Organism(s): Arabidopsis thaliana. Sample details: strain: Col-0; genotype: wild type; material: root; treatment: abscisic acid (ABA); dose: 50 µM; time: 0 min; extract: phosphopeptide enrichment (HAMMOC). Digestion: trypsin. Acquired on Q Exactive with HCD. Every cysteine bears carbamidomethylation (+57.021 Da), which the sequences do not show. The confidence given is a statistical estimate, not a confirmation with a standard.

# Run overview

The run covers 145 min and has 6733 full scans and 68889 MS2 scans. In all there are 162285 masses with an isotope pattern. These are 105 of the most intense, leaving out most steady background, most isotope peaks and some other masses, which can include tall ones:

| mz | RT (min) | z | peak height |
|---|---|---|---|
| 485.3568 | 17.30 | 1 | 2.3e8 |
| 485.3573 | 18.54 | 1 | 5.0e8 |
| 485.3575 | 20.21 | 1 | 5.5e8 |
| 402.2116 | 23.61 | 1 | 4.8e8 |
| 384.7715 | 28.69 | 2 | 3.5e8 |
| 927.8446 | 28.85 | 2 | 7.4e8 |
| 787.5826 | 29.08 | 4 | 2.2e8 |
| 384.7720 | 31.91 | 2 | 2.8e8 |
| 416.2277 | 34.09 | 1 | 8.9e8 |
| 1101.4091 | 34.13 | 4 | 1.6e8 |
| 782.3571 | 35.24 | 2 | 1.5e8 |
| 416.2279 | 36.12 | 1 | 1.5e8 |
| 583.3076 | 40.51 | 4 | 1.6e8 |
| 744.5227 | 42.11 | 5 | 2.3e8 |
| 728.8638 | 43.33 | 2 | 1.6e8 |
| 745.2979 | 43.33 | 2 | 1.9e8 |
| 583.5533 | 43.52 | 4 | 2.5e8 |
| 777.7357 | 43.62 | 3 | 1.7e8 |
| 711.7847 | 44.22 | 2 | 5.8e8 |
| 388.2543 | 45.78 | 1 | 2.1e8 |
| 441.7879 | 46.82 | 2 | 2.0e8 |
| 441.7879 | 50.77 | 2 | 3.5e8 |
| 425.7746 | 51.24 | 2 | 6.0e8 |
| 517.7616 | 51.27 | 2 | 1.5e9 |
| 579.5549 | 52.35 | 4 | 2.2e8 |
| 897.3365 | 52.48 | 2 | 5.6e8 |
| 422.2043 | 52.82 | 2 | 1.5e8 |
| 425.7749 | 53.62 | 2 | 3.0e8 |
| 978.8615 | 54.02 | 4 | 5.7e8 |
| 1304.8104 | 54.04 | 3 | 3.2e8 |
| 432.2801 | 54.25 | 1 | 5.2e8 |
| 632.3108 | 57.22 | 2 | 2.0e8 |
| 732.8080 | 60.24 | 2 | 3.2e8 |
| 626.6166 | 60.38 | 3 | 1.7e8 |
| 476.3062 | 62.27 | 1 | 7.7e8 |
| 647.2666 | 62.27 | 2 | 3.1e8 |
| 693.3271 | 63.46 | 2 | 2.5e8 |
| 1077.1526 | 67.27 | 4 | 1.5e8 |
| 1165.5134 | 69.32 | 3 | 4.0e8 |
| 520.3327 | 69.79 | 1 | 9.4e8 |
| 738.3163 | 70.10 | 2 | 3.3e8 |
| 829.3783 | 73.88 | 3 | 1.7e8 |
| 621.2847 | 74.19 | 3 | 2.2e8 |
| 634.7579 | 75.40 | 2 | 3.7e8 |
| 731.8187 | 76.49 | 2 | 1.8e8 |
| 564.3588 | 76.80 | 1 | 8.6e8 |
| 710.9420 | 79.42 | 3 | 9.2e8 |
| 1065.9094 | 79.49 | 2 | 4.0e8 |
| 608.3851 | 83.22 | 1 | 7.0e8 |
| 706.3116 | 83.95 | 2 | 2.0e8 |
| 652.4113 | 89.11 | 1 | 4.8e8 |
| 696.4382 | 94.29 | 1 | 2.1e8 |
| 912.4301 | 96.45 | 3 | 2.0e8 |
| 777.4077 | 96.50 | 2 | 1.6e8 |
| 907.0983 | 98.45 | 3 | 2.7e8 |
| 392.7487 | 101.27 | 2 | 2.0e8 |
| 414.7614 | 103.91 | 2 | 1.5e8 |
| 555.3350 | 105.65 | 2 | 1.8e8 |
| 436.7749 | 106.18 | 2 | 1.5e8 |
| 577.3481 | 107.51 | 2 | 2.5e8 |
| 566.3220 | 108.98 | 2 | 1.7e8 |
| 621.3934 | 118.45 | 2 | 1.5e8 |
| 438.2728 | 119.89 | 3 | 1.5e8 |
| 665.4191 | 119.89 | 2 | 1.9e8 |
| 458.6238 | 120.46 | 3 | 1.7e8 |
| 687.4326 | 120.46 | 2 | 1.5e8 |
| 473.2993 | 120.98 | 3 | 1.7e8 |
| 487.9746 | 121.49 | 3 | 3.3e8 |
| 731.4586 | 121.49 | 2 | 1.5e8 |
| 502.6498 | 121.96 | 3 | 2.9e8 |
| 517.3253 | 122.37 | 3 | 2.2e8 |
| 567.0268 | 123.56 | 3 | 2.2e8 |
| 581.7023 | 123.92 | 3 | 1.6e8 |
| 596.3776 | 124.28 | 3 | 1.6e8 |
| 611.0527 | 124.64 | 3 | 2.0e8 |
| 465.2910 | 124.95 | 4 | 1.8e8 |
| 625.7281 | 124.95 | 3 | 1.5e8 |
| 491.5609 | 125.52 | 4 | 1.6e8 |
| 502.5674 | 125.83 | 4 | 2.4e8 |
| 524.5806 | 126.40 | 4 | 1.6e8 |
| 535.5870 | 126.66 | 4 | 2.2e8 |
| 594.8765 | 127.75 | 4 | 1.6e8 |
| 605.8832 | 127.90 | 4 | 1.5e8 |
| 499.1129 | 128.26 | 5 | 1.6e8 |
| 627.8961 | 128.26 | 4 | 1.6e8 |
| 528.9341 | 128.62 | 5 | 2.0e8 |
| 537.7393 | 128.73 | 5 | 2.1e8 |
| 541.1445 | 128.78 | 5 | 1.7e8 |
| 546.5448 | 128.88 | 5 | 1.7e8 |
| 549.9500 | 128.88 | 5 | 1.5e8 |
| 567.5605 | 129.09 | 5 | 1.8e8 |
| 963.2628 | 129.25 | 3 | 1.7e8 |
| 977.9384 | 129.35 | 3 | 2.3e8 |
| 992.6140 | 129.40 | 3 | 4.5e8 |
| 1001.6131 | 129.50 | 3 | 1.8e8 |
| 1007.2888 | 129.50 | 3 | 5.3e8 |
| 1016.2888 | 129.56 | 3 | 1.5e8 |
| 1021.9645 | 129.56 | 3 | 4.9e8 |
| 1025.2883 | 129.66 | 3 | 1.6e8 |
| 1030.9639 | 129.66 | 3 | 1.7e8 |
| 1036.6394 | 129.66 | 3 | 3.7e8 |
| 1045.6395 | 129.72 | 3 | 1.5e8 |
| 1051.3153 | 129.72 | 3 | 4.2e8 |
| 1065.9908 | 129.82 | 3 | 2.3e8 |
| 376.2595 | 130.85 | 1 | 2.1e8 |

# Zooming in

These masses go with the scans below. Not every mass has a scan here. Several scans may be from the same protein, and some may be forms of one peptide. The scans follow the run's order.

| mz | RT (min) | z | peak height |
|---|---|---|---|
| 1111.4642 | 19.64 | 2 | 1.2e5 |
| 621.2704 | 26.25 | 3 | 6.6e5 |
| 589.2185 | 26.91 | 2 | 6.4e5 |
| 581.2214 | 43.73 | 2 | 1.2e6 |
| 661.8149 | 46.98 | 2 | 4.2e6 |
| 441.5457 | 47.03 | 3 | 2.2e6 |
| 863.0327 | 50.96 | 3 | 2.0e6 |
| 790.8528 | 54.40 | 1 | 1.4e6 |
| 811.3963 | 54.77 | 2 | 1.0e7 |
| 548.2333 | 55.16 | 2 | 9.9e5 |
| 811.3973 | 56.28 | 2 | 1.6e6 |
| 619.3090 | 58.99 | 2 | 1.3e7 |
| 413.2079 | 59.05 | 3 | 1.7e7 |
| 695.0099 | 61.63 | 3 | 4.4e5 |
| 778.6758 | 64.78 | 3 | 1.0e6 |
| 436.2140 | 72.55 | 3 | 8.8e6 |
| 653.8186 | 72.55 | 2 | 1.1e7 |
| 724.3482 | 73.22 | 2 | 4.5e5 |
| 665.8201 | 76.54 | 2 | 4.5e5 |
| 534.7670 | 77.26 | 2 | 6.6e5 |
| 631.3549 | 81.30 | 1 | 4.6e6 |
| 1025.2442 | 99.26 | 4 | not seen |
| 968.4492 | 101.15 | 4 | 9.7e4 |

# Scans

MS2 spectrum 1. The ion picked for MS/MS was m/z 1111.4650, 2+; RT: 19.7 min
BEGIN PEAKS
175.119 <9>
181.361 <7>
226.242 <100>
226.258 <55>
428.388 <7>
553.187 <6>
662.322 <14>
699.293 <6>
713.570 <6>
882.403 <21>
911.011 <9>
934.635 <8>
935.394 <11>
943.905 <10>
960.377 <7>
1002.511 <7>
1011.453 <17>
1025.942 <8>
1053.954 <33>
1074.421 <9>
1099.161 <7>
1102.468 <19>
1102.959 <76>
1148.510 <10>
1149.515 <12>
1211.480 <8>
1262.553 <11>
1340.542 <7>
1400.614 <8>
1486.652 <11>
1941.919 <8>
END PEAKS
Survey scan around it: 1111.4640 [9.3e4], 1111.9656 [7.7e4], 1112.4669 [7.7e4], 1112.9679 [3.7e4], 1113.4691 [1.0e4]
Identified fragments: {"y1": 175.119, "y8": 882.403, "b7-18": 935.394, "y16-17^2": 960.377, "y9": 1011.453, "parent-18^2": 1102.468, "parent-17^2": 1102.959, "b9": 1211.480, "b10": 1340.542}
Top candidate: REKNPM(ox)T(ph)EEES(ph)DGLIAAR
Conf.: tentative, 45%
Could also be: none found
Protein: Acyl-coenzyme A oxidase 2, peroxisomal (ACX2, O65201), if the peptide is right

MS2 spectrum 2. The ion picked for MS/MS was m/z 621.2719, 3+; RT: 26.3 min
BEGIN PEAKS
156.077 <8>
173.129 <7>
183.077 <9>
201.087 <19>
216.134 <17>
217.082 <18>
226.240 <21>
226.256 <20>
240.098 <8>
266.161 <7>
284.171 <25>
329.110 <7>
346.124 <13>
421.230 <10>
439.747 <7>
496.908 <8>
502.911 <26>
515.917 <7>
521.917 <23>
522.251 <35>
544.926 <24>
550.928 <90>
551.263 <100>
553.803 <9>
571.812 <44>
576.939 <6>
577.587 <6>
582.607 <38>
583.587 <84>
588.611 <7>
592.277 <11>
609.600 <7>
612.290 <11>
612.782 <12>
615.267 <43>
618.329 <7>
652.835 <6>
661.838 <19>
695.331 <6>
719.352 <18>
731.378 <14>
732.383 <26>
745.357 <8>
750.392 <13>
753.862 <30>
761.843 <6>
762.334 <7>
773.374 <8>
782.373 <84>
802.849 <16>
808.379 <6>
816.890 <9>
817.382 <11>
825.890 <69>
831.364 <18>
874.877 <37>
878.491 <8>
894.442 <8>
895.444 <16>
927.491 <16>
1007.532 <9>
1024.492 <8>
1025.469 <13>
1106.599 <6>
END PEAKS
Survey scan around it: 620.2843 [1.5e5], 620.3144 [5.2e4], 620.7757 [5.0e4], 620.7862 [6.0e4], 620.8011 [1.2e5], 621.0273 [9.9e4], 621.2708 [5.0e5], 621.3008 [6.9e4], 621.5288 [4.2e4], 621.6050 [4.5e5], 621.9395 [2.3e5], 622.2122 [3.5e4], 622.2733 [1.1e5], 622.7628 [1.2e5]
Identified fragments: {"b2-18": 183.077, "b2": 201.087, "b3-18": 240.098, "y2-18": 266.161, "y2": 284.171, "y3": 421.230, "y7^2": 439.747, "y9^2": 553.803, "y15^3": 583.587, "parent-98^3": 588.611, "parent-18^3": 615.267, "y10^2": 618.329, "y11-18^2": 652.835, "y11^2": 661.838, "y12^2": 719.352, "y6-18": 732.383, "y6": 750.392, "y13-98^2": 753.862, "y14-98^2": 782.373, "y13^2": 802.849, "y15-98^2": 825.890, "y14^2": 831.364, "y15^2": 874.877, "y7": 878.491, "y8": 1007.532, "y9": 1106.599}
Top candidate: (ac)-ASGS(ph)DSEVEKESIHHK
Conf.: leaning, 80%
Could also be: (ac)-ASGSDS(ph)EVEKESIHHK (doubtful, 20%)
Protein: hypothetical protein (AT9943_LOCUS8568, A0A7G2EGL1)

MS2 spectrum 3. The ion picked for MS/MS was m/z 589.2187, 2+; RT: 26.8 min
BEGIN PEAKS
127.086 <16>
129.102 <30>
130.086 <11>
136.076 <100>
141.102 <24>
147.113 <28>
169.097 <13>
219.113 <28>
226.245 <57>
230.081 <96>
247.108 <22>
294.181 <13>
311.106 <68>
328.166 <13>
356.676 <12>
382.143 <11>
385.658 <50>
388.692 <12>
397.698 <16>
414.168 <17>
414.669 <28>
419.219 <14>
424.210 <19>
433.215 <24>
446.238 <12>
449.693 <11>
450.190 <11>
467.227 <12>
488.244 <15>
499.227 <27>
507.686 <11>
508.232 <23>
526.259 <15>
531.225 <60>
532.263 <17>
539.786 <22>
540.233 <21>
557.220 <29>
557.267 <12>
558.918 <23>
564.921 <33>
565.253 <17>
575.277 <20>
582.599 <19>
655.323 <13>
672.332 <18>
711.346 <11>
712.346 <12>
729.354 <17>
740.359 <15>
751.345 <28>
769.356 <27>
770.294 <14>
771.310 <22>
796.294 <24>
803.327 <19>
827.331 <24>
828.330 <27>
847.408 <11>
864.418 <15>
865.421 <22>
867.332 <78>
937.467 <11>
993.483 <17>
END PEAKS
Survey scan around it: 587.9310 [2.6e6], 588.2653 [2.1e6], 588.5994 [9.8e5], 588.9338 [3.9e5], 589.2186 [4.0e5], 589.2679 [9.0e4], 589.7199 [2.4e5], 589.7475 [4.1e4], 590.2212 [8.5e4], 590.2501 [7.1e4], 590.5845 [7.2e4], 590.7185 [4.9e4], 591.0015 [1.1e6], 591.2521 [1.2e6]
Identified fragments: {"y1-18": 129.102, "y1-17": 130.086, "imm(Y)": 136.076, "y1": 147.113, "b2-64": 247.108, "y2": 294.181, "b2": 311.106, "b3": 382.143, "y8^2": 507.686, "parent-98^2": 540.233, "parent-64^2": 557.220, "y7-98": 769.356, "y6": 796.294, "y7": 867.332}
Top candidate: YM(ox)ASM(ox)S(ph)TFK
Conf.: tentative, 55%
Could also be: YM(ox)AS(ph)M(ox)STFK (doubtful, 25%); YM(ox)ASM(ox)ST(ph)FK (doubtful, 20%)
Protein: Probable aldo-keto reductase 2 (AGD2, Q84M96)

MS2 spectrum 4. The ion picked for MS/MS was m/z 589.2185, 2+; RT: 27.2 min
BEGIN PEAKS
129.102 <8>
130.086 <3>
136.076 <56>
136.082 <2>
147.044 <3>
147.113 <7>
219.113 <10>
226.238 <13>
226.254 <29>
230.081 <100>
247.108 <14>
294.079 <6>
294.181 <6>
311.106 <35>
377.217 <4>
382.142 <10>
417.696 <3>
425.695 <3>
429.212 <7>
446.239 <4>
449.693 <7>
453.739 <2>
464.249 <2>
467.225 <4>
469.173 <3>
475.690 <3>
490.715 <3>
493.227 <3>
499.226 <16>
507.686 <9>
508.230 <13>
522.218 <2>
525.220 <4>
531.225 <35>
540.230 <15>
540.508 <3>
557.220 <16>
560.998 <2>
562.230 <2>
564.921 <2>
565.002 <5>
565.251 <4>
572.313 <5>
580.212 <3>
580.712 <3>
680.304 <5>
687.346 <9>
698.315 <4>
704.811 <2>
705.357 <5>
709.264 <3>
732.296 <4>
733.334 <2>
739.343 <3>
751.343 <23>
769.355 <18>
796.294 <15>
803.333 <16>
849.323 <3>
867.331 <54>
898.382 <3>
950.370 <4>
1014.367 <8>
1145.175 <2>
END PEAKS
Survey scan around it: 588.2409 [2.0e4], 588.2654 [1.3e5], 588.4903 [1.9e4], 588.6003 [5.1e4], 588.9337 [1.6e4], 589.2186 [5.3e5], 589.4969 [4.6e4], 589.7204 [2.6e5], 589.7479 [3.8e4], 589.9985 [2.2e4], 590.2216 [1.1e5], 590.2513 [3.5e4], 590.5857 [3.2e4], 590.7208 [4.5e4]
Identified fragments: {"y1-18": 129.102, "y1-17": 130.086, "imm(Y)": 136.076, "y1": 147.113, "b2-64": 247.108, "y2": 294.181, "b2": 311.106, "y3-98": 377.217, "b3": 382.142, "y4-98": 464.249, "b4": 469.173, "y8-64^2": 475.690, "y8^2": 507.686, "parent-98^2": 540.230, "parent-64^2": 557.220, "y4": 562.230, "parent-18^2": 580.212, "parent-18^2 M+1": 580.712, "y6-98": 698.315, "y5": 709.264, "y6-64": 732.296, "y7-98": 769.355, "y6": 796.294, "y7-64": 803.333, "y7-18": 849.323, "y7": 867.331, "y8-64": 950.370, "y8": 1014.367}
Top candidate: YM(ox)ASM(ox)ST(ph)FK
Conf.: tentative, 50%
Could also be: YM(ox)ASM(ox)S(ph)TFK (tentative, 45%)
Protein: Probable aldo-keto reductase 2 (AGD2, Q84M96)

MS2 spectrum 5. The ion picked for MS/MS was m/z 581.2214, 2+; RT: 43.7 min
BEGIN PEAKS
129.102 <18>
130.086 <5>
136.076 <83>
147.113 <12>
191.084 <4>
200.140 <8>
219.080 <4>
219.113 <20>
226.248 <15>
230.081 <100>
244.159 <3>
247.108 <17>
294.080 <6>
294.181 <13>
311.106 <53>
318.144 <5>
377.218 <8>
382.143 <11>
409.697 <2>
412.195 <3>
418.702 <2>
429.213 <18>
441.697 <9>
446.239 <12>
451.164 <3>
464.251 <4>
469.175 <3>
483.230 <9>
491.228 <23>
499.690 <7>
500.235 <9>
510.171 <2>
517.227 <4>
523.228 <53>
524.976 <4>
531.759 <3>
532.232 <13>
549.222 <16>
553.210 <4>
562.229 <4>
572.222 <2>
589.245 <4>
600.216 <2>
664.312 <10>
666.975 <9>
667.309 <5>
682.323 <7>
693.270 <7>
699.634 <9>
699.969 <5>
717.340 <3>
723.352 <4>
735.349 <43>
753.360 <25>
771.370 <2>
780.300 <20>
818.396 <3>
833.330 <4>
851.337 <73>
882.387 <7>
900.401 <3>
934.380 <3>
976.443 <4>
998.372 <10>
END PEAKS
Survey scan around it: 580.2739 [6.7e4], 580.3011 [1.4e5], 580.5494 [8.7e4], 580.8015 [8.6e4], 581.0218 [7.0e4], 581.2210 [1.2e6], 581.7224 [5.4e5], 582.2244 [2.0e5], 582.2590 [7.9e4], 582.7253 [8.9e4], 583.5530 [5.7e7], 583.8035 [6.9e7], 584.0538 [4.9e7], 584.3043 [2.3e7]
Identified fragments: {"y1-18": 129.102, "y1-17": 130.086, "imm(Y)": 136.076, "y1": 147.113, "int(M(ox)A-28)": 191.084, "int(M(ox)A)": 219.080, "b2-64": 247.108, "y2": 294.181, "b2": 311.106, "b3-64": 318.144, "y3-98": 377.218, "b3": 382.143, "b4-18": 451.164, "y4-98": 464.251, "b4": 469.175, "y8^2": 499.690, "parent-98^2": 532.232, "parent-64^2": 549.222, "y4": 562.229, "parent-18^2": 572.222, "b5": 600.216, "y6-98": 682.323, "y5": 693.270, "y7-98": 753.360, "y6": 780.300, "y7-18": 833.330, "y7": 851.337, "y8-98": 900.401, "y8-64": 934.380, "y8": 998.372}
Top candidate: YM(ox)ASMST(ph)FK
Conf.: leaning, 65%
Could also be: YM(ox)ASMS(ph)TFK (doubtful, 35%)
Protein: Probable aldo-keto reductase 2 (AGD2, Q84M96)

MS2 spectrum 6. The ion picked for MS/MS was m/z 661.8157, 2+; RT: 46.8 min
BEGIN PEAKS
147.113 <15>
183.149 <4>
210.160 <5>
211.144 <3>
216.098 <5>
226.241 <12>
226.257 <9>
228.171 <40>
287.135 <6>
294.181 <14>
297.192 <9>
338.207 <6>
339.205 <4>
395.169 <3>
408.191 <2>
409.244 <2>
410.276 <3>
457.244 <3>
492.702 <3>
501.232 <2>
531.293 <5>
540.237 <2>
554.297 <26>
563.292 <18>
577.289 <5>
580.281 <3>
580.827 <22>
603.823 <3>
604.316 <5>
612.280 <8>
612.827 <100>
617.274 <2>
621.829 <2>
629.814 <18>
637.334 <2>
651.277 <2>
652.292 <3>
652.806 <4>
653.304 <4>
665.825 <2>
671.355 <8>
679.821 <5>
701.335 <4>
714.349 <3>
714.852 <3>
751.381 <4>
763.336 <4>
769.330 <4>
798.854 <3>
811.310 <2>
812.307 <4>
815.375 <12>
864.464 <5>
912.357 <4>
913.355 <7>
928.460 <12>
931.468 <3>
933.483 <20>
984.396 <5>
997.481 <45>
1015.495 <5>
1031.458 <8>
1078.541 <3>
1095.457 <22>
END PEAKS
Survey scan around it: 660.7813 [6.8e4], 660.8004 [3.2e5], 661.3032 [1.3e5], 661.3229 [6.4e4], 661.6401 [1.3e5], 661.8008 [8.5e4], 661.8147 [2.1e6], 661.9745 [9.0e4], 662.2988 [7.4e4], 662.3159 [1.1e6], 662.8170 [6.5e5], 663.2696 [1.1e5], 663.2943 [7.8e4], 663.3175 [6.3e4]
Identified fragments: {"y1": 147.113, "b2-18": 210.160, "b2-17": 211.144, "b2": 228.171, "y2": 294.181, "b3-98": 297.192, "b3": 395.169, "y6^2": 408.191, "b4-98": 410.276, "y3": 457.244, "y4": 554.297, "y9-98^2": 563.292, "y9-64^2": 580.281, "y9^2": 612.280, "parent-98^2": 612.827, "parent-64^2": 629.814, "y5-64": 637.334, "parent-18^2": 652.806, "parent-17^2": 653.304, "b6-98": 671.355, "y5": 701.335, "y6-64": 751.381, "b6": 769.330, "y6": 815.375, "y7-64": 864.464, "y7": 928.460, "b8-98": 931.468, "y8-98": 997.481, "y8-64": 1031.458, "b9-98": 1078.541, "y8": 1095.457}
Top candidate: VKS(ph)INM(ox)PYFK
Conf.: confident, 99%
Could also be: none found
Protein: cDNA-5-encoded protein (Q38810)

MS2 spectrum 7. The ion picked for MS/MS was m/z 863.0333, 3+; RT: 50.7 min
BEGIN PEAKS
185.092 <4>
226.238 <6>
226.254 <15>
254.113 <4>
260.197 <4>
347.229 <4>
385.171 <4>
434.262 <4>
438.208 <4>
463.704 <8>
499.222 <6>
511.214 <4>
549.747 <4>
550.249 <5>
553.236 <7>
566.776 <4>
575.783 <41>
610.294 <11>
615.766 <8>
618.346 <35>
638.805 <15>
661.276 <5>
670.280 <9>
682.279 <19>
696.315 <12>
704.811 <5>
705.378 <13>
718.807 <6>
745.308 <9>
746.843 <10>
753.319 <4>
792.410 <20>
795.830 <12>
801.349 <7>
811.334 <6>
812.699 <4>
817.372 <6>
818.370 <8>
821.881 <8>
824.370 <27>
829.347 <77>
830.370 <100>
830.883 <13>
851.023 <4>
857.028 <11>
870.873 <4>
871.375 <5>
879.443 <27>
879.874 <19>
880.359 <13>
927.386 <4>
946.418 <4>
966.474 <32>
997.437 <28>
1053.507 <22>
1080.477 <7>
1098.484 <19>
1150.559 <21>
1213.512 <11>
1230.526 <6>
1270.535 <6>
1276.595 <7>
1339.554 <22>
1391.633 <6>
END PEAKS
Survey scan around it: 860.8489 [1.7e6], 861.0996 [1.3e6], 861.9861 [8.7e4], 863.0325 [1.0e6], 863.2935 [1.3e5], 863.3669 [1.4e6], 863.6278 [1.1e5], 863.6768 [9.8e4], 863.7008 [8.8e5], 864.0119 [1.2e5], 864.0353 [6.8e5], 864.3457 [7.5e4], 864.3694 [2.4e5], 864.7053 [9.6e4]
Identified fragments: {"int(PS)": 185.092, "y2": 260.197, "y3": 347.229, "y4": 434.262, "b5": 438.208, "b9^2": 463.704, "b10^2": 499.222, "b11^2": 549.747, "b11^2 M+1": 550.249, "b6": 553.236, "y12-18^2": 566.776, "y12^2": 575.783, "y13-98^2": 610.294, "y6": 618.346, "y14-98^2": 638.805, "b7": 682.279, "y7": 705.378, "y8": 792.410, "a8": 801.349, "b8-18": 811.334, "b8": 829.347, "parent-17^3": 857.028, "y18-17^2": 870.873, "y18-17^2 M+1": 871.375, "y9": 879.443, "y10": 966.474, "b10": 997.437, "y11": 1053.507, "b11-18": 1080.477, "b11": 1098.484, "y12": 1150.559, "y14-98": 1276.595}
Top candidate: AGATHDEFPATNGS(ph)PSSSSSPSSSIK selected as M+1
Conf.: fairly confident, 90%
Could also be: none found
Protein: Putative fucosyltransferase-like protein (FUT12, Q9FX97)

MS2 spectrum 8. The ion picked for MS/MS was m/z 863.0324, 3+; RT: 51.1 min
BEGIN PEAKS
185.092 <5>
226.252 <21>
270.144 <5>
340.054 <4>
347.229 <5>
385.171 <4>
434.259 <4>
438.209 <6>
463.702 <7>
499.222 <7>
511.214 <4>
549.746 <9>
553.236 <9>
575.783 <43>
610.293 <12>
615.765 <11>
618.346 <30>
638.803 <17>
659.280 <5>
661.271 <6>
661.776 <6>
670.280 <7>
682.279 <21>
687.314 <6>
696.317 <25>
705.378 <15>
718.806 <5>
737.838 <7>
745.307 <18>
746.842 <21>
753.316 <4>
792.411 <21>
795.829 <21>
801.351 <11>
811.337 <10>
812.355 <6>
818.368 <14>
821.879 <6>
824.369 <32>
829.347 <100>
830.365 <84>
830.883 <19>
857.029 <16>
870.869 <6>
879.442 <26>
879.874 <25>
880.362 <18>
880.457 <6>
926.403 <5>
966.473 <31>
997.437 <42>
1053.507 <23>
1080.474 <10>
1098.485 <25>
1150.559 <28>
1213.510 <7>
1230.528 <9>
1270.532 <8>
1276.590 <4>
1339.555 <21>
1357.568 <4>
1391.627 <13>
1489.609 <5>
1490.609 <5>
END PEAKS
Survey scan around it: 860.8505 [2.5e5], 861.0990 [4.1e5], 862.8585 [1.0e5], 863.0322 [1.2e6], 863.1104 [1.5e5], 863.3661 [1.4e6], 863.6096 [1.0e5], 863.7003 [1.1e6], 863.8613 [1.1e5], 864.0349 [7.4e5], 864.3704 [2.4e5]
Identified fragments: {"int(PS)": 185.092, "int(PAT)": 270.144, "y3": 347.229, "y4": 434.259, "b5": 438.209, "b9^2": 463.702, "b10^2": 499.222, "b11^2": 549.746, "b6": 553.236, "y12^2": 575.783, "y13-98^2": 610.293, "y6": 618.346, "y14-98^2": 638.803, "y13^2": 659.280, "b7": 682.279, "y7": 705.378, "y8": 792.411, "a8": 801.351, "b8-18": 811.337, "b8": 829.347, "parent-17^3": 857.029, "y18-17^2": 870.869, "y9": 879.442, "b9": 926.403, "y10": 966.473, "b10": 997.437, "y11": 1053.507, "b11-18": 1080.474, "b11": 1098.485, "y12": 1150.559, "y14-98": 1276.590}
Top candidate: AGATHDEFPATNGS(ph)PSSSSSPSSSIK selected as M+1
Conf.: fairly confident, 90%
Could also be: none found
Protein: Putative fucosyltransferase-like protein (FUT12, Q9FX97)

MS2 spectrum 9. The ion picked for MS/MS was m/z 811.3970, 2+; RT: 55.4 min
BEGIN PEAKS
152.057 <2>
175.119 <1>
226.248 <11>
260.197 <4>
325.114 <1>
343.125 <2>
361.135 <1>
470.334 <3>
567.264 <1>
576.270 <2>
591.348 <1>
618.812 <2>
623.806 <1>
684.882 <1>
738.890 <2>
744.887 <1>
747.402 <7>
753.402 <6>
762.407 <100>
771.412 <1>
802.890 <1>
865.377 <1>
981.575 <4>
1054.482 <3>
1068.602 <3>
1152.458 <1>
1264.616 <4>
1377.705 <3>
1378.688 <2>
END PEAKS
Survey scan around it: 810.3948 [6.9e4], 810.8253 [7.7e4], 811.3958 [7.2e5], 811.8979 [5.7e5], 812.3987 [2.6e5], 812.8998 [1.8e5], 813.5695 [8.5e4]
Identified fragments: {"y2": 260.197, "b4-98": 343.125, "y4": 470.334, "b11-98^2": 576.270, "y10^2": 591.348, "parent-98^2": 762.407, "parent-17^2": 802.890, "y8": 981.575, "b10-98": 1054.482, "y9": 1068.602, "b10": 1152.458, "b12-98": 1264.616, "b13-98": 1377.705}
Top candidate: S(ph)SGEISPEREPLIK
Conf.: leaning, 70%
Could also be: SS(ph)GEISPEREPLIK (doubtful, 25%)
Protein: D-xylose-proton symporter-like 2 (At5g17010, Q6AWX0)

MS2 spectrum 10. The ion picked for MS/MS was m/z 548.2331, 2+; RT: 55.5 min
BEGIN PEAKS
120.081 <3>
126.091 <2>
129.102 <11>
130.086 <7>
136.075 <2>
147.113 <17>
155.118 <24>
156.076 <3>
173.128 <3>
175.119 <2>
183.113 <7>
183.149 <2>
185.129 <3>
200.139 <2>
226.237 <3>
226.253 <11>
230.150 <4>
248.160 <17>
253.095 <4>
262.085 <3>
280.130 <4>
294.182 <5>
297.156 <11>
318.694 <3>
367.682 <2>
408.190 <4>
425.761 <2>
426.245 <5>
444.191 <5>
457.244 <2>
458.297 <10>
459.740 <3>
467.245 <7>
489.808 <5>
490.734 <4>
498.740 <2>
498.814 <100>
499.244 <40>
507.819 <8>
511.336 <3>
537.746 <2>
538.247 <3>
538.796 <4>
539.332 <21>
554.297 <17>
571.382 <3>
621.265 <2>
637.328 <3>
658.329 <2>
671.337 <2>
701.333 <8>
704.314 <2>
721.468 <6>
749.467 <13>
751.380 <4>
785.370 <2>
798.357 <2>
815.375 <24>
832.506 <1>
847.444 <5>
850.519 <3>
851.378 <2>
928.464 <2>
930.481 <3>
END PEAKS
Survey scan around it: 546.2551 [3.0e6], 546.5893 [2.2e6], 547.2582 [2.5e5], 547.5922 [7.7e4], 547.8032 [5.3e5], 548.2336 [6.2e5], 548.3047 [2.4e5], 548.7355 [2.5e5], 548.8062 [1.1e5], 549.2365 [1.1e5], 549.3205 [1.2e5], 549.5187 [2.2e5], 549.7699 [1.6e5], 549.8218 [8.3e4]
Against scan 6, this peptide measures about 227.17 Da lighter. The peaks in common include scan 6's y1, y2, y3, y4, y5, y6, y6^2 and y7.
Identified fragments: {"imm(F)": 120.081, "y1-18": 129.102, "y1-17": 130.086, "imm(Y)": 136.075, "y1": 147.113, "b2-98": 183.113, "a2": 253.095, "y2": 294.182, "b3-98": 297.156, "y6^2": 408.190, "b4-98": 444.191, "y3": 457.244, "parent-98^2": 499.244, "y4": 554.297, "y5": 701.333, "b6-98": 704.314, "y6-64": 751.380, "y6": 815.375, "b7-98": 851.378, "y7": 928.464}
Top candidate: S(ph)INM(ox)PYFK
Conf.: confident, 99%
Could also be: none found
Protein: cDNA-5-encoded protein (Q38810)

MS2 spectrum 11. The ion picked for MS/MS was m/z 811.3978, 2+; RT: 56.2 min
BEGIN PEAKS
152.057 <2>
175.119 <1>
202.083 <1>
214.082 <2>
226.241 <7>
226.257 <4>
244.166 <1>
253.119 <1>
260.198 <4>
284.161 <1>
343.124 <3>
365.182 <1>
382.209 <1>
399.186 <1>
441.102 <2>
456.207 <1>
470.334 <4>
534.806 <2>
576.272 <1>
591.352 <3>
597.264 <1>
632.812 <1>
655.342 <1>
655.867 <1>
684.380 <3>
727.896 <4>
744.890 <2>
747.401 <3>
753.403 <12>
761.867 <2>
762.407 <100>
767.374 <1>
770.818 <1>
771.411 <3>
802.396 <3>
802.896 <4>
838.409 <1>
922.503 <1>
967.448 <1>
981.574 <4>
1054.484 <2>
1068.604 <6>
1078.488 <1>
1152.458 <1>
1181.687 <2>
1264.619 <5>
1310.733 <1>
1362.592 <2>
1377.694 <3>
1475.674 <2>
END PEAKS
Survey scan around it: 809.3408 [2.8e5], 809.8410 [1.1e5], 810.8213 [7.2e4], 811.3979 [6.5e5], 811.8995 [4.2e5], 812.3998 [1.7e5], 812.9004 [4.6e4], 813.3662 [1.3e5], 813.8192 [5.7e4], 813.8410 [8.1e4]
Identified fragments: {"b3-98": 214.082, "y2": 260.198, "b4-98": 343.124, "b4": 441.102, "b5-98": 456.207, "y4": 470.334, "y9^2": 534.806, "b11-98^2": 576.272, "y10^2": 591.352, "b12-98^2": 632.812, "y11^2": 655.867, "y12^2": 684.380, "y13^2": 727.896, "parent-98^2": 762.407, "parent-18^2": 802.396, "parent-18^2 M+1": 802.896, "y8": 981.574, "b10-98": 1054.484, "y9": 1068.604, "b10": 1152.458, "y10": 1181.687, "b12-98": 1264.619, "y11": 1310.733, "b12": 1362.592, "b13-98": 1377.694, "b13": 1475.674}
Top candidate: S(ph)SGEISPEREPLIK
Conf.: confident, 98%
Could also be: none found
Protein: D-xylose-proton symporter-like 2 (At5g17010, Q6AWX0)

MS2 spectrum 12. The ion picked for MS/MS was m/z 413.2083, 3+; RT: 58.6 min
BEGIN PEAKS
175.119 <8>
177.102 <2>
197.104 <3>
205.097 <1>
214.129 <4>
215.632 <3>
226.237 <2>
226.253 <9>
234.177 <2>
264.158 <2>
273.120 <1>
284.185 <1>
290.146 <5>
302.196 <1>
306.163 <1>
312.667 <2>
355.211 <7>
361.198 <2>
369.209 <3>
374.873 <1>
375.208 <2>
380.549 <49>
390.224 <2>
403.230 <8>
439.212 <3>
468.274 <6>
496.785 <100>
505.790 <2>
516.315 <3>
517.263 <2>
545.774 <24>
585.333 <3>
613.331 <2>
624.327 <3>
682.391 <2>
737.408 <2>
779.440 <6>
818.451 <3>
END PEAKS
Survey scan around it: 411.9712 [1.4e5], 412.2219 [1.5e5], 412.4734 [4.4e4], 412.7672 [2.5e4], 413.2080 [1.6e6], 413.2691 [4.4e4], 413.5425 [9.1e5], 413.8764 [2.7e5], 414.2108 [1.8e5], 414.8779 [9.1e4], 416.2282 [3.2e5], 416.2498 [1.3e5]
Identified fragments: {"y1": 175.119, "a2": 177.102, "b2": 205.097, "int(GR)": 214.129, "y2-17": 273.120, "y2": 290.146, "b6-98^2": 312.667, "b3": 361.198, "b7-98^2": 369.209, "parent-98^3": 380.549, "y7-98^2": 390.224, "y3": 403.230, "y7^2": 439.212, "y8-98^2": 468.274, "y9-98^2": 496.785, "y4": 516.315, "y8^2": 517.263, "y9^2": 545.774, "y5-98": 585.333, "b6-98": 624.327, "y6-98": 682.391, "b7-98": 737.408, "y7-98": 779.440}
Top candidate: FGRPPS(ph)LIDR
Conf.: confident, 99%
Could also be: none found
Protein: cDNA-5-encoded protein (Q38810)

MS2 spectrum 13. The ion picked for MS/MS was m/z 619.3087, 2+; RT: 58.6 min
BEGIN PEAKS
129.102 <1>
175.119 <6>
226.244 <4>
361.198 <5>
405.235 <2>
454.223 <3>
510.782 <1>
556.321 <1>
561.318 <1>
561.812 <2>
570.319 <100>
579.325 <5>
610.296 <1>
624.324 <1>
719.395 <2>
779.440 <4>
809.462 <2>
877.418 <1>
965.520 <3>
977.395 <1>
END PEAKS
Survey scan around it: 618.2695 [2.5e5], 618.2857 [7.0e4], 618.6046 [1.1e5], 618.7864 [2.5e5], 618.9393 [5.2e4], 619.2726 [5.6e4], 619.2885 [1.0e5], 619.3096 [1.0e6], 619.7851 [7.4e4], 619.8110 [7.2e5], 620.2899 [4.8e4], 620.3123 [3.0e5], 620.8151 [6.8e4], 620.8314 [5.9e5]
Identified fragments: {"y1": 175.119, "b3": 361.198, "parent-98^2": 570.319, "parent-18^2": 610.296, "b6-98": 624.324, "y7-98": 779.440, "y7": 877.418, "b9-98": 965.520}
Top candidate: FGRPPS(ph)LIDR
Conf.: fairly confident, 90%
Could also be: none found
Protein: cDNA-5-encoded protein (Q38810)

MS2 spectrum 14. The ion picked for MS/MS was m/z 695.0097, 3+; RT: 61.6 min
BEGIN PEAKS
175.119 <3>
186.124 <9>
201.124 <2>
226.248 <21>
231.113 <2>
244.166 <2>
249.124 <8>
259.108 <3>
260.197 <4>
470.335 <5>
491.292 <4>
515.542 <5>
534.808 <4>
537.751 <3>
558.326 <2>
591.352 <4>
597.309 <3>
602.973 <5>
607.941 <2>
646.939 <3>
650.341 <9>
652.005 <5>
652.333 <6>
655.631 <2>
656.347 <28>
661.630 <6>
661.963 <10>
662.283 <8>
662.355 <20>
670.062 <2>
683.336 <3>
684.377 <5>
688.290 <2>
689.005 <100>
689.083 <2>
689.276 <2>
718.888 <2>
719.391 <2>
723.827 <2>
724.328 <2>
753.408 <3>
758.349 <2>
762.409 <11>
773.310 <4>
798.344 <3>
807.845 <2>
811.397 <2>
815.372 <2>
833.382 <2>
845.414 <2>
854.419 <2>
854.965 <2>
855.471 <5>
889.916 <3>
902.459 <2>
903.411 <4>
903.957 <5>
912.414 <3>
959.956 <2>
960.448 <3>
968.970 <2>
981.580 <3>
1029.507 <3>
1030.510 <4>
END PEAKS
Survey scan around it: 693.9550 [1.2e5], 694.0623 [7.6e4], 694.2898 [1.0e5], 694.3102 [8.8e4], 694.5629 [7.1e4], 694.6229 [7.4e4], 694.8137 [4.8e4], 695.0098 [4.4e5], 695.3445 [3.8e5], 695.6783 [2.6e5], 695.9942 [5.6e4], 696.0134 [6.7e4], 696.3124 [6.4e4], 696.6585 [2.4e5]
Relative to scan 11, the neutral mass is about 461.23 Da heavier. The peaks in common include scan 11's y2, y4, y8, y9^2, y10^2 and y12^2.
Identified fragments: {"int(GK)": 186.124, "int(IS)": 201.124, "a2": 249.124, "b2-18": 259.108, "y2": 260.197, "y4": 470.335, "y8^2": 491.292, "y9^2": 534.808, "y10^2": 591.352, "y16^3": 602.973, "parent-98^3": 662.355, "y12^2": 684.377, "parent-18^3": 689.005, "y13-98^2": 718.888, "y13-98^2 M+1": 719.391, "b14-98^2": 758.349, "y14-98^2": 762.409, "b14-18^2": 798.344, "y14^2": 811.397, "y16-98^2": 854.965, "b16-18^2": 903.411, "y16^2": 903.957, "b16^2": 912.414, "b17-18^2": 959.956, "b17-17^2": 960.448, "b17^2": 968.970, "y8": 981.580}
Top candidate: EFGKSS(ph)GEISPEREPLIK
Conf.: leaning, 75%
Could also be: EFGKS(ph)SGEISPEREPLIK (doubtful, 20%)
Protein: D-xylose-proton symporter-like 2 (At5g17010, Q6AWX0)

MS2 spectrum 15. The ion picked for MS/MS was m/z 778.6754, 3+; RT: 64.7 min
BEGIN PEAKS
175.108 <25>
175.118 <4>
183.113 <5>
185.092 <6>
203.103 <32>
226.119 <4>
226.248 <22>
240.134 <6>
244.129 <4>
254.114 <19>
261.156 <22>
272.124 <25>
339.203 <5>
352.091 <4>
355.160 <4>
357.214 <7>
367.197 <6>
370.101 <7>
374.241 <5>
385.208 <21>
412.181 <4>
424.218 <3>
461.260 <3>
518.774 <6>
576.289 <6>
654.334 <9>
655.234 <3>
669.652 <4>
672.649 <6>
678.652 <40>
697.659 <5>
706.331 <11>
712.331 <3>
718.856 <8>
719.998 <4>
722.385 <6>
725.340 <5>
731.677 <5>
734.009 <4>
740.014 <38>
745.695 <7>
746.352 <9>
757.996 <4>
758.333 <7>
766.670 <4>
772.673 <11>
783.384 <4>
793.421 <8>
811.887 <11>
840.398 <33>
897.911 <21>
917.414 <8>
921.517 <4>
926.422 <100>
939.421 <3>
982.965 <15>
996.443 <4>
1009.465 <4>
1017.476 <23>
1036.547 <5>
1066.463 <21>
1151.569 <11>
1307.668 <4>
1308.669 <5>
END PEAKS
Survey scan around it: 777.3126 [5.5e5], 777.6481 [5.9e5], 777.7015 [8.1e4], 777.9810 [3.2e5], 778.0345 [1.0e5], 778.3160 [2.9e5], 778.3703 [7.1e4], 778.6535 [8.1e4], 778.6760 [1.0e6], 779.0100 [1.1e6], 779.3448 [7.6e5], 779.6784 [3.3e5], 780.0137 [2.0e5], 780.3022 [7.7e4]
Identified fragments: {"a2": 175.108, "b2-18": 185.092, "b2": 203.103, "y2-17": 244.129, "y2": 261.156, "b3-98": 272.124, "b3-18": 352.091, "y3-17": 357.214, "b3": 370.101, "y3": 374.241, "b4-98": 385.208, "y8^2": 461.260, "y9^2": 518.774, "y10^2": 576.289, "y12^2": 654.334, "b6": 655.234, "y13^2": 718.856, "y6": 722.385, "parent-18^3": 772.673, "y14^2": 783.384, "y7": 793.421, "y15^2": 811.887, "y16^2": 840.398, "y17^2": 897.911, "y18-18^2": 917.414, "y8": 921.517, "y18^2": 926.422, "y19^2": 982.965, "y20-98^2": 1017.476, "y9": 1036.547, "y20^2": 1066.463, "y10": 1151.569, "y12": 1307.668, "y12 M+1": 1308.669}
Top candidate: TTS(ph)IGDGGEEGVDDKASNFINK
Conf.: confident, 99%
Could also be: none found
Protein: cDNA-5-encoded protein (Q38810)

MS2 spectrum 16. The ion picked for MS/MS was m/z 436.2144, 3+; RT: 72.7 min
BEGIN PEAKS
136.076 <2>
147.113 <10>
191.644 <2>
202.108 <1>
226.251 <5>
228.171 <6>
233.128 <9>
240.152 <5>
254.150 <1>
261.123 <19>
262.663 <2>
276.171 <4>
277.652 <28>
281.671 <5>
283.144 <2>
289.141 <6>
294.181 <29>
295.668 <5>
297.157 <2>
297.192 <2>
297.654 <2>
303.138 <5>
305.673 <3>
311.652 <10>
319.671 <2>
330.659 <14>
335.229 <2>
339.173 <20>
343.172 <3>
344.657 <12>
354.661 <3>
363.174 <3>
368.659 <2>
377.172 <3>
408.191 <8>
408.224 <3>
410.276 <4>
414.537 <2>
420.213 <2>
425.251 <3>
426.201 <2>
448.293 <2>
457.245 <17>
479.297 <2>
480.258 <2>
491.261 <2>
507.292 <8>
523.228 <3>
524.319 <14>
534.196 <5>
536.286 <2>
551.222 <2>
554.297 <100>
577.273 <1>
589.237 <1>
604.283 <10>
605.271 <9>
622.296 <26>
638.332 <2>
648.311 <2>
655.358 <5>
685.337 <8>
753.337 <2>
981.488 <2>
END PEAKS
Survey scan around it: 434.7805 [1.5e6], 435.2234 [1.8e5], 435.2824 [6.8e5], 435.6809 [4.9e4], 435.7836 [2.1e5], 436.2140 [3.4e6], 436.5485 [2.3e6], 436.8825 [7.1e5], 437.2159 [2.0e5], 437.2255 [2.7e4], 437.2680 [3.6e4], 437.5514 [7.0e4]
Compared with scan 6, the neutral mass is about 16.00 Da lighter. Shared peaks include that scan's b2, y1, y2, y3 and y4. Moved by the same mass, divided by the ion's charge: that scan's b6 to 753.337, y5 to 685.337, y9^2 to 604.283.
Identified fragments: {"imm(Y)": 136.076, "y1": 147.113, "b2": 228.171, "int(PY-28)": 233.128, "int(PY)": 261.123, "b5-98^2": 262.663, "y2-18": 276.171, "y4^2": 277.652, "y2": 294.181, "b3-98": 297.192, "b5-17^2": 303.138, "b5^2": 311.652, "y5^2": 343.172, "b6-17^2": 368.659, "b6^2": 377.172, "int(PYF)": 408.191, "b4-98": 410.276, "y3": 457.245, "int(KS(ph)IN)": 523.228, "b5-98": 524.319, "y4-18": 536.286, "y4": 554.297, "y9^2": 604.283, "b5-17": 605.271, "b5": 622.296, "b6-98": 655.358, "y5": 685.337, "b6": 753.337, "y8-98": 981.488}
Top candidate: VKS(ph)INMPYFK
Conf.: confident, 99%
Could also be: none found
Protein: cDNA-5-encoded protein (Q38810)

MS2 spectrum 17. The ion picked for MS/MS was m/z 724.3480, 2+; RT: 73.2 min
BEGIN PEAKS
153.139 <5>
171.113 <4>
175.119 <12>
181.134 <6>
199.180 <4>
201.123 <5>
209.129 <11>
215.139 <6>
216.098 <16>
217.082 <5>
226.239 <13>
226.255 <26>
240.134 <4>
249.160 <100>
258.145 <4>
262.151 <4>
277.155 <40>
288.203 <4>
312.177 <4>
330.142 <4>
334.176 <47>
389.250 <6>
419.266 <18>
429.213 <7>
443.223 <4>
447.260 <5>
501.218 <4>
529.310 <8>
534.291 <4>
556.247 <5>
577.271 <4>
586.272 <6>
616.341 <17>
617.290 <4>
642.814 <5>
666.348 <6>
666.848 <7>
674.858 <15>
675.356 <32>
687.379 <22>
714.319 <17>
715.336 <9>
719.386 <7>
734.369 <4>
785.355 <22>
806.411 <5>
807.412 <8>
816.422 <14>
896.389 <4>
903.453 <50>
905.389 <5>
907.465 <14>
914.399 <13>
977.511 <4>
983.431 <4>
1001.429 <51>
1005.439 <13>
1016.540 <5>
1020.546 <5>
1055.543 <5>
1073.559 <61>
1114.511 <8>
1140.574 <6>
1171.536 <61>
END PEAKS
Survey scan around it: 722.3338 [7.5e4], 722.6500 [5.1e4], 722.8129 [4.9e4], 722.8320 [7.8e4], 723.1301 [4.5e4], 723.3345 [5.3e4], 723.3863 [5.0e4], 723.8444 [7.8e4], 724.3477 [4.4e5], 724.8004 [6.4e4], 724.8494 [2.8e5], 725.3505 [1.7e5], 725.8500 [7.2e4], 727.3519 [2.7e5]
Identified fragments: {"int(IG)": 171.113, "y1": 175.119, "int(LS)": 201.123, "int(TI)": 215.139, "int(SE)": 217.082, "int(GLS-18)": 240.134, "a2": 249.160, "int(GLS)": 258.145, "b2": 277.155, "y2": 288.203, "b3": 334.176, "y3": 389.250, "a4": 419.266, "b4": 447.260, "y9^2": 501.218, "y5-98": 529.310, "b5": 534.291, "y4": 556.247, "y11-18^2": 577.271, "y11^2": 586.272, "y6-98": 616.341, "y12^2": 642.814, "parent-98^2": 675.356, "y7-98": 687.379, "y6": 714.319, "parent-18^2": 715.336, "b7": 734.369, "y7": 785.355, "y8-98": 816.422, "y8-18": 896.389, "y9-98": 903.453, "y8": 914.399, "y9": 1001.429, "y10-98": 1016.540, "y11-98": 1073.559, "y10": 1114.511, "y11": 1171.536}
Top candidate: YIGLSEASAS(ph)TIR
Conf.: fairly confident, 95%
Could also be: none found
Protein: Probable aldo-keto reductase 2 (AGD2, Q84M96) (or a close relative)

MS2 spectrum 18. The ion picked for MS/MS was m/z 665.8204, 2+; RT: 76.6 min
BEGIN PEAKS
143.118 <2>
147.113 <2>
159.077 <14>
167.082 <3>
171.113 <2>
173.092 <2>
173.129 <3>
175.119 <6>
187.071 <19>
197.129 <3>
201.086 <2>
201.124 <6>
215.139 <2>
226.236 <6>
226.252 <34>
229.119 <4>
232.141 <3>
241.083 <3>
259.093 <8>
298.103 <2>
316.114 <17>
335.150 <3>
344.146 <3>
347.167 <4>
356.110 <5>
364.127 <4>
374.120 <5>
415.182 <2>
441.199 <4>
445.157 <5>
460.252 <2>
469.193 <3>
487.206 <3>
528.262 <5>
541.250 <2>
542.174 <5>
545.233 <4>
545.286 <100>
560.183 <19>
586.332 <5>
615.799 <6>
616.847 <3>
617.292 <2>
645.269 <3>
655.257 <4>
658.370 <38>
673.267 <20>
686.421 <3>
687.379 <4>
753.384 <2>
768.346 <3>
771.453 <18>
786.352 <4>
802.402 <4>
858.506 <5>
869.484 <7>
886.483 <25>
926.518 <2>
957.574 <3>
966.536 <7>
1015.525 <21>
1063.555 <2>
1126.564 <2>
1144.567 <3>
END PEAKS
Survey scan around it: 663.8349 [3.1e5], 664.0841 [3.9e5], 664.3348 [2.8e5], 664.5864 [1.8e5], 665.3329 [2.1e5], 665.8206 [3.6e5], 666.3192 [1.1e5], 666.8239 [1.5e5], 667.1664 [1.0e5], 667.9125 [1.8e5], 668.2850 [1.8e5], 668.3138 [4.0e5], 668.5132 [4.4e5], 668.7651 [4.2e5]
Identified fragments: {"a2": 159.077, "int(AE-28)": 173.092, "y1": 175.119, "b2": 187.071, "int(AE)": 201.086, "int(DI-28)": 201.124, "int(DI)": 229.119, "int(EE-18)": 241.083, "int(EE)": 259.093, "b3-18": 298.103, "b3": 316.114, "y2": 335.150, "int(EED-18)": 356.110, "int(EED)": 374.120, "b4": 445.157, "int(EEDI)": 487.206, "y4-17": 528.262, "b5-18": 542.174, "y4": 545.286, "b5": 560.183, "a6": 645.269, "b6-18": 655.257, "y5": 658.370, "b6": 673.267, "b7-18": 768.346, "y6": 771.453, "b7": 786.352, "y7": 886.483, "y8": 1015.525, "y9-18": 1126.564, "y9": 1144.567}
Top candidate: DAEEDIIPICR
Conf.: confident, 99%
Could also be: none found
Protein: Probable aldo-keto reductase 2 (AGD2, Q84M96)

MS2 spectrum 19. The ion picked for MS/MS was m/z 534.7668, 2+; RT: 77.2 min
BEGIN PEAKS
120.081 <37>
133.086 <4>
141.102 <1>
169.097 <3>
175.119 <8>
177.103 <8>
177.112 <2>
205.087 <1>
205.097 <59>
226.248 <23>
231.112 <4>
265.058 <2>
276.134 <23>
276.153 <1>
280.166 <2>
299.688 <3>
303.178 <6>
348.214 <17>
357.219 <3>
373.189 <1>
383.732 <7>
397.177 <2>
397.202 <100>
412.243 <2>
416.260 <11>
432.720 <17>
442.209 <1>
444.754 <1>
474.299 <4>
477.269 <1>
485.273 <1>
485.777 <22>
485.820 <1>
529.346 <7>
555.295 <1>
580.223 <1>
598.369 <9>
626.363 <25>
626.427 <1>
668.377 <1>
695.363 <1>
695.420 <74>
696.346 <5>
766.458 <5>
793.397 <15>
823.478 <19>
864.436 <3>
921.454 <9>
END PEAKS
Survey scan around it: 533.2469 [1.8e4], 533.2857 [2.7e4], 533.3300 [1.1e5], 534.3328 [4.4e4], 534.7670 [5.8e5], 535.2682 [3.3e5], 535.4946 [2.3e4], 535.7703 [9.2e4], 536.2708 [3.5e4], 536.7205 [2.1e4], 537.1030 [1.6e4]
Identified fragments: {"imm(F)": 120.081, "int(AP-28)": 141.102, "int(AP)": 169.097, "y1": 175.119, "a2": 177.103, "b2": 205.097, "int(PS(ph))": 265.058, "b3": 276.134, "y5-98^2": 299.688, "y2": 303.178, "y6-98^2": 348.214, "b4": 373.189, "y7-98^2": 383.732, "y6^2": 397.202, "y8-98^2": 412.243, "y3": 416.260, "y7^2": 432.720, "b5-98": 442.209, "parent-98^2": 485.777, "y4": 529.346, "b6-98": 555.295, "y5-98": 598.369, "b7-98": 668.377, "y6-98": 695.420, "y5": 696.346, "y7-98": 766.458, "y6": 793.397, "y8-98": 823.478, "y7": 864.436, "y8": 921.454}
Top candidate: FGAPS(ph)LLQR
Conf.: confident, 99%
Could also be: none found
Protein: cDNA-5-encoded protein (Q38810)

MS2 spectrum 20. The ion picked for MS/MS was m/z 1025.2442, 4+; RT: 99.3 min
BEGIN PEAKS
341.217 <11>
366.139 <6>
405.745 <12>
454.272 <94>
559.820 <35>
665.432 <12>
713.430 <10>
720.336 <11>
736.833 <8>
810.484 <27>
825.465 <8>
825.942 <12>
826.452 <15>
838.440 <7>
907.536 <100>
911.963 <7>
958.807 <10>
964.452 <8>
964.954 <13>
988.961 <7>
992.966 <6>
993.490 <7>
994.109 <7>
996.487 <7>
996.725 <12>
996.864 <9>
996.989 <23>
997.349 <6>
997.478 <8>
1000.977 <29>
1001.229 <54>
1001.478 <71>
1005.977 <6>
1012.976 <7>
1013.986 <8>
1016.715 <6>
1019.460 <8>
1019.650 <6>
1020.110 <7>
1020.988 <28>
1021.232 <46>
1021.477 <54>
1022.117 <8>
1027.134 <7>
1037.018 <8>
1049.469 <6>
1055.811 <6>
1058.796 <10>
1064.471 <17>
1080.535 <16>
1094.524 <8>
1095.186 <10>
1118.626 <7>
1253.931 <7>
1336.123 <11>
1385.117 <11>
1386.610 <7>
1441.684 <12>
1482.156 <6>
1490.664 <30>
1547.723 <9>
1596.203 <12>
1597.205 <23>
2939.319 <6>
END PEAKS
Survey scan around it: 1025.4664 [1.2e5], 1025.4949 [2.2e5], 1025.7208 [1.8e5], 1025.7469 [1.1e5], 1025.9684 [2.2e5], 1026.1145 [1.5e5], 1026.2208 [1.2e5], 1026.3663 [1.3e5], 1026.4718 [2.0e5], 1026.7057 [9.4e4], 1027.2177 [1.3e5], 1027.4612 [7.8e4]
Identified fragments: {"y7^2": 405.745, "y8^2": 454.272, "y10^2": 559.820, "y6": 713.430, "y7": 810.484, "b7": 826.452, "y8": 907.536, "b26^3": 994.109, "parent-17^4": 1020.988, "parent-17^4 M+1": 1021.232, "parent-17^4 M+2": 1021.477, "b28^3": 1064.471, "y10": 1118.626, "b24-98^2": 1336.123, "b24^2": 1385.117, "b26-98^2": 1441.684, "b26-17^2": 1482.156, "b26^2": 1490.664, "b28^2": 1596.203}
Top candidate: VKSINFHLYNS(ph)PSPESEIHYSGSDPNPNPPPSLLQR
Conf.: doubtful, 35%
Could also be: VKSINFHLYNSPS(ph)PESEIHYSGSDPNPNPPPSLLQR (doubtful, 15%)
Protein: cDNA-5-encoded protein (Q38810), if the peptide is right

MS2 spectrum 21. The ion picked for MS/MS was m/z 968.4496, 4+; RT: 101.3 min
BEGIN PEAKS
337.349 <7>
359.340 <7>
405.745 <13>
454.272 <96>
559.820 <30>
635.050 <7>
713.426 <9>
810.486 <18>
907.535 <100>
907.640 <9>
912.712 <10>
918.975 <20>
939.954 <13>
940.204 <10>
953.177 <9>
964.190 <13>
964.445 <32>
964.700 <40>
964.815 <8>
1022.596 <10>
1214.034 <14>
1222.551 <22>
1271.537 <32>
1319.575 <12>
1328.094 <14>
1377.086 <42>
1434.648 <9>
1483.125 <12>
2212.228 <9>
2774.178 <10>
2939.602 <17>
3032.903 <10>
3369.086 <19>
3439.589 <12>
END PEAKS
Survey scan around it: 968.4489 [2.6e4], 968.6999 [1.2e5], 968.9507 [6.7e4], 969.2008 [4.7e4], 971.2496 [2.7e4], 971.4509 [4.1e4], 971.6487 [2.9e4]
Identified fragments: {"y7^2": 405.745, "y8^2": 454.272, "y10^2": 559.820, "y6": 713.426, "y7": 810.486, "y8": 907.535, "parent-17^4": 964.190, "parent-17^4 M+1": 964.445, "parent-17^4 M+2": 964.700, "b21^2": 1214.034, "b22-98^2": 1222.551, "b22^2": 1271.537, "b24-98^2": 1328.094, "b24^2": 1377.086}
Top candidate: SINFHLYNS(ph)PSPESEIHYSGSDPNPNPPPSLLQR
Conf.: tentative, 40%
Could also be: SINFHLYNSPS(ph)PESEIHYSGSDPNPNPPPSLLQR (doubtful, 15%)
Protein: cDNA-5-encoded protein (Q38810), if the peptide is right

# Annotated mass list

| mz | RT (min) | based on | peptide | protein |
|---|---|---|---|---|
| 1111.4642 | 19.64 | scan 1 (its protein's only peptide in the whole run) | REKNPM(ox)T(ph)EEES(ph)DGLIAAR (only a guess) | ACX2, if the peptide is right (rests on one peptide) |
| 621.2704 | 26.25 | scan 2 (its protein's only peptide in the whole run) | (ac)-ASGS(ph)DSEVEKESIHHK (site uncertain) | hypothetical protein (A0A7G2EGL1) (rests on one peptide) |
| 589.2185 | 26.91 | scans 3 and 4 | YM(ox)ASM(ox)S(ph)TFK (site uncertain) | AGD2 |
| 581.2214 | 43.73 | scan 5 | YM(ox)ASMST(ph)FK (site uncertain) | AGD2 |
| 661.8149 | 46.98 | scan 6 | VKS(ph)INM(ox)PYFK | cDNA-5-encoded protein (Q38810) |
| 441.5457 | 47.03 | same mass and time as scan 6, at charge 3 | VKS(ph)INM(ox)PYFK | cDNA-5-encoded protein (Q38810) |
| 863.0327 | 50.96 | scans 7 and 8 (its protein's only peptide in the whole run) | AGATHDEFPATNGS(ph)PSSSSSPSSSIK selected as M+1 | FUT12 (rests on one peptide) |
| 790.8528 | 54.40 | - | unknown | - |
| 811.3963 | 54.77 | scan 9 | S(ph)SGEISPEREPLIK (site uncertain) | At5g17010 |
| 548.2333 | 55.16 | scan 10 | S(ph)INM(ox)PYFK | cDNA-5-encoded protein (Q38810) |
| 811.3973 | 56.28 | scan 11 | S(ph)SGEISPEREPLIK | At5g17010 |
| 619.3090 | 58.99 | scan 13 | FGRPPS(ph)LIDR | cDNA-5-encoded protein (Q38810) |
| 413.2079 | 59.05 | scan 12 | FGRPPS(ph)LIDR | cDNA-5-encoded protein (Q38810) |
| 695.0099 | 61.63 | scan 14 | EFGKSS(ph)GEISPEREPLIK (site uncertain) | At5g17010 |
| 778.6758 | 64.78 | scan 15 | TTS(ph)IGDGGEEGVDDKASNFINK | cDNA-5-encoded protein (Q38810) |
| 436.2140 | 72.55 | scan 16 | VKS(ph)INMPYFK | cDNA-5-encoded protein (Q38810) |
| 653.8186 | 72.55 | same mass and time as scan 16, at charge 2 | VKS(ph)INMPYFK | cDNA-5-encoded protein (Q38810) |
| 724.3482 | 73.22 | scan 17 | YIGLSEASAS(ph)TIR | AGD2 (or a close relative) |
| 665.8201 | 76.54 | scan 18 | DAEEDIIPICR | AGD2 |
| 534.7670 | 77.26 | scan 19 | FGAPS(ph)LLQR | cDNA-5-encoded protein (Q38810) |
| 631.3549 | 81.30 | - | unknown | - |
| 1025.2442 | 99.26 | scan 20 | VKSINFHLYNS(ph)PSPESEIHYSGSDPNPNPPPSLLQR (only a guess) | cDNA-5-encoded protein (Q38810), if the peptide is right |
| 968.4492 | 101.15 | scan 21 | SINFHLYNS(ph)PSPESEIHYSGSDPNPNPPPSLLQR (only a guess) | cDNA-5-encoded protein (Q38810), if the peptide is right |

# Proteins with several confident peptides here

- Scans 3, 4, 5, 17 and 18: 3 peptides of Probable aldo-keto reductase 2 (AGD2, Q84M96). These scans cover residues 157-169, 190-200 and 325-333 of its 346 residues. 1 of the peptides could also come from a close relative.
- Scans 6, 10, 12, 13, 15, 16 and 19: 5 peptides of cDNA-5-encoded protein (Q38810). These scans cover residues 62-71, 108-117, 159-167 and 245-266 of its 289 residues. Scans 20 and 21 may belong here too.
- Scans 9, 11 and 14: 2 peptides of D-xylose-proton symporter-like 2 (At5g17010, Q6AWX0). These scans cover residues 17-34 of its 503 residues.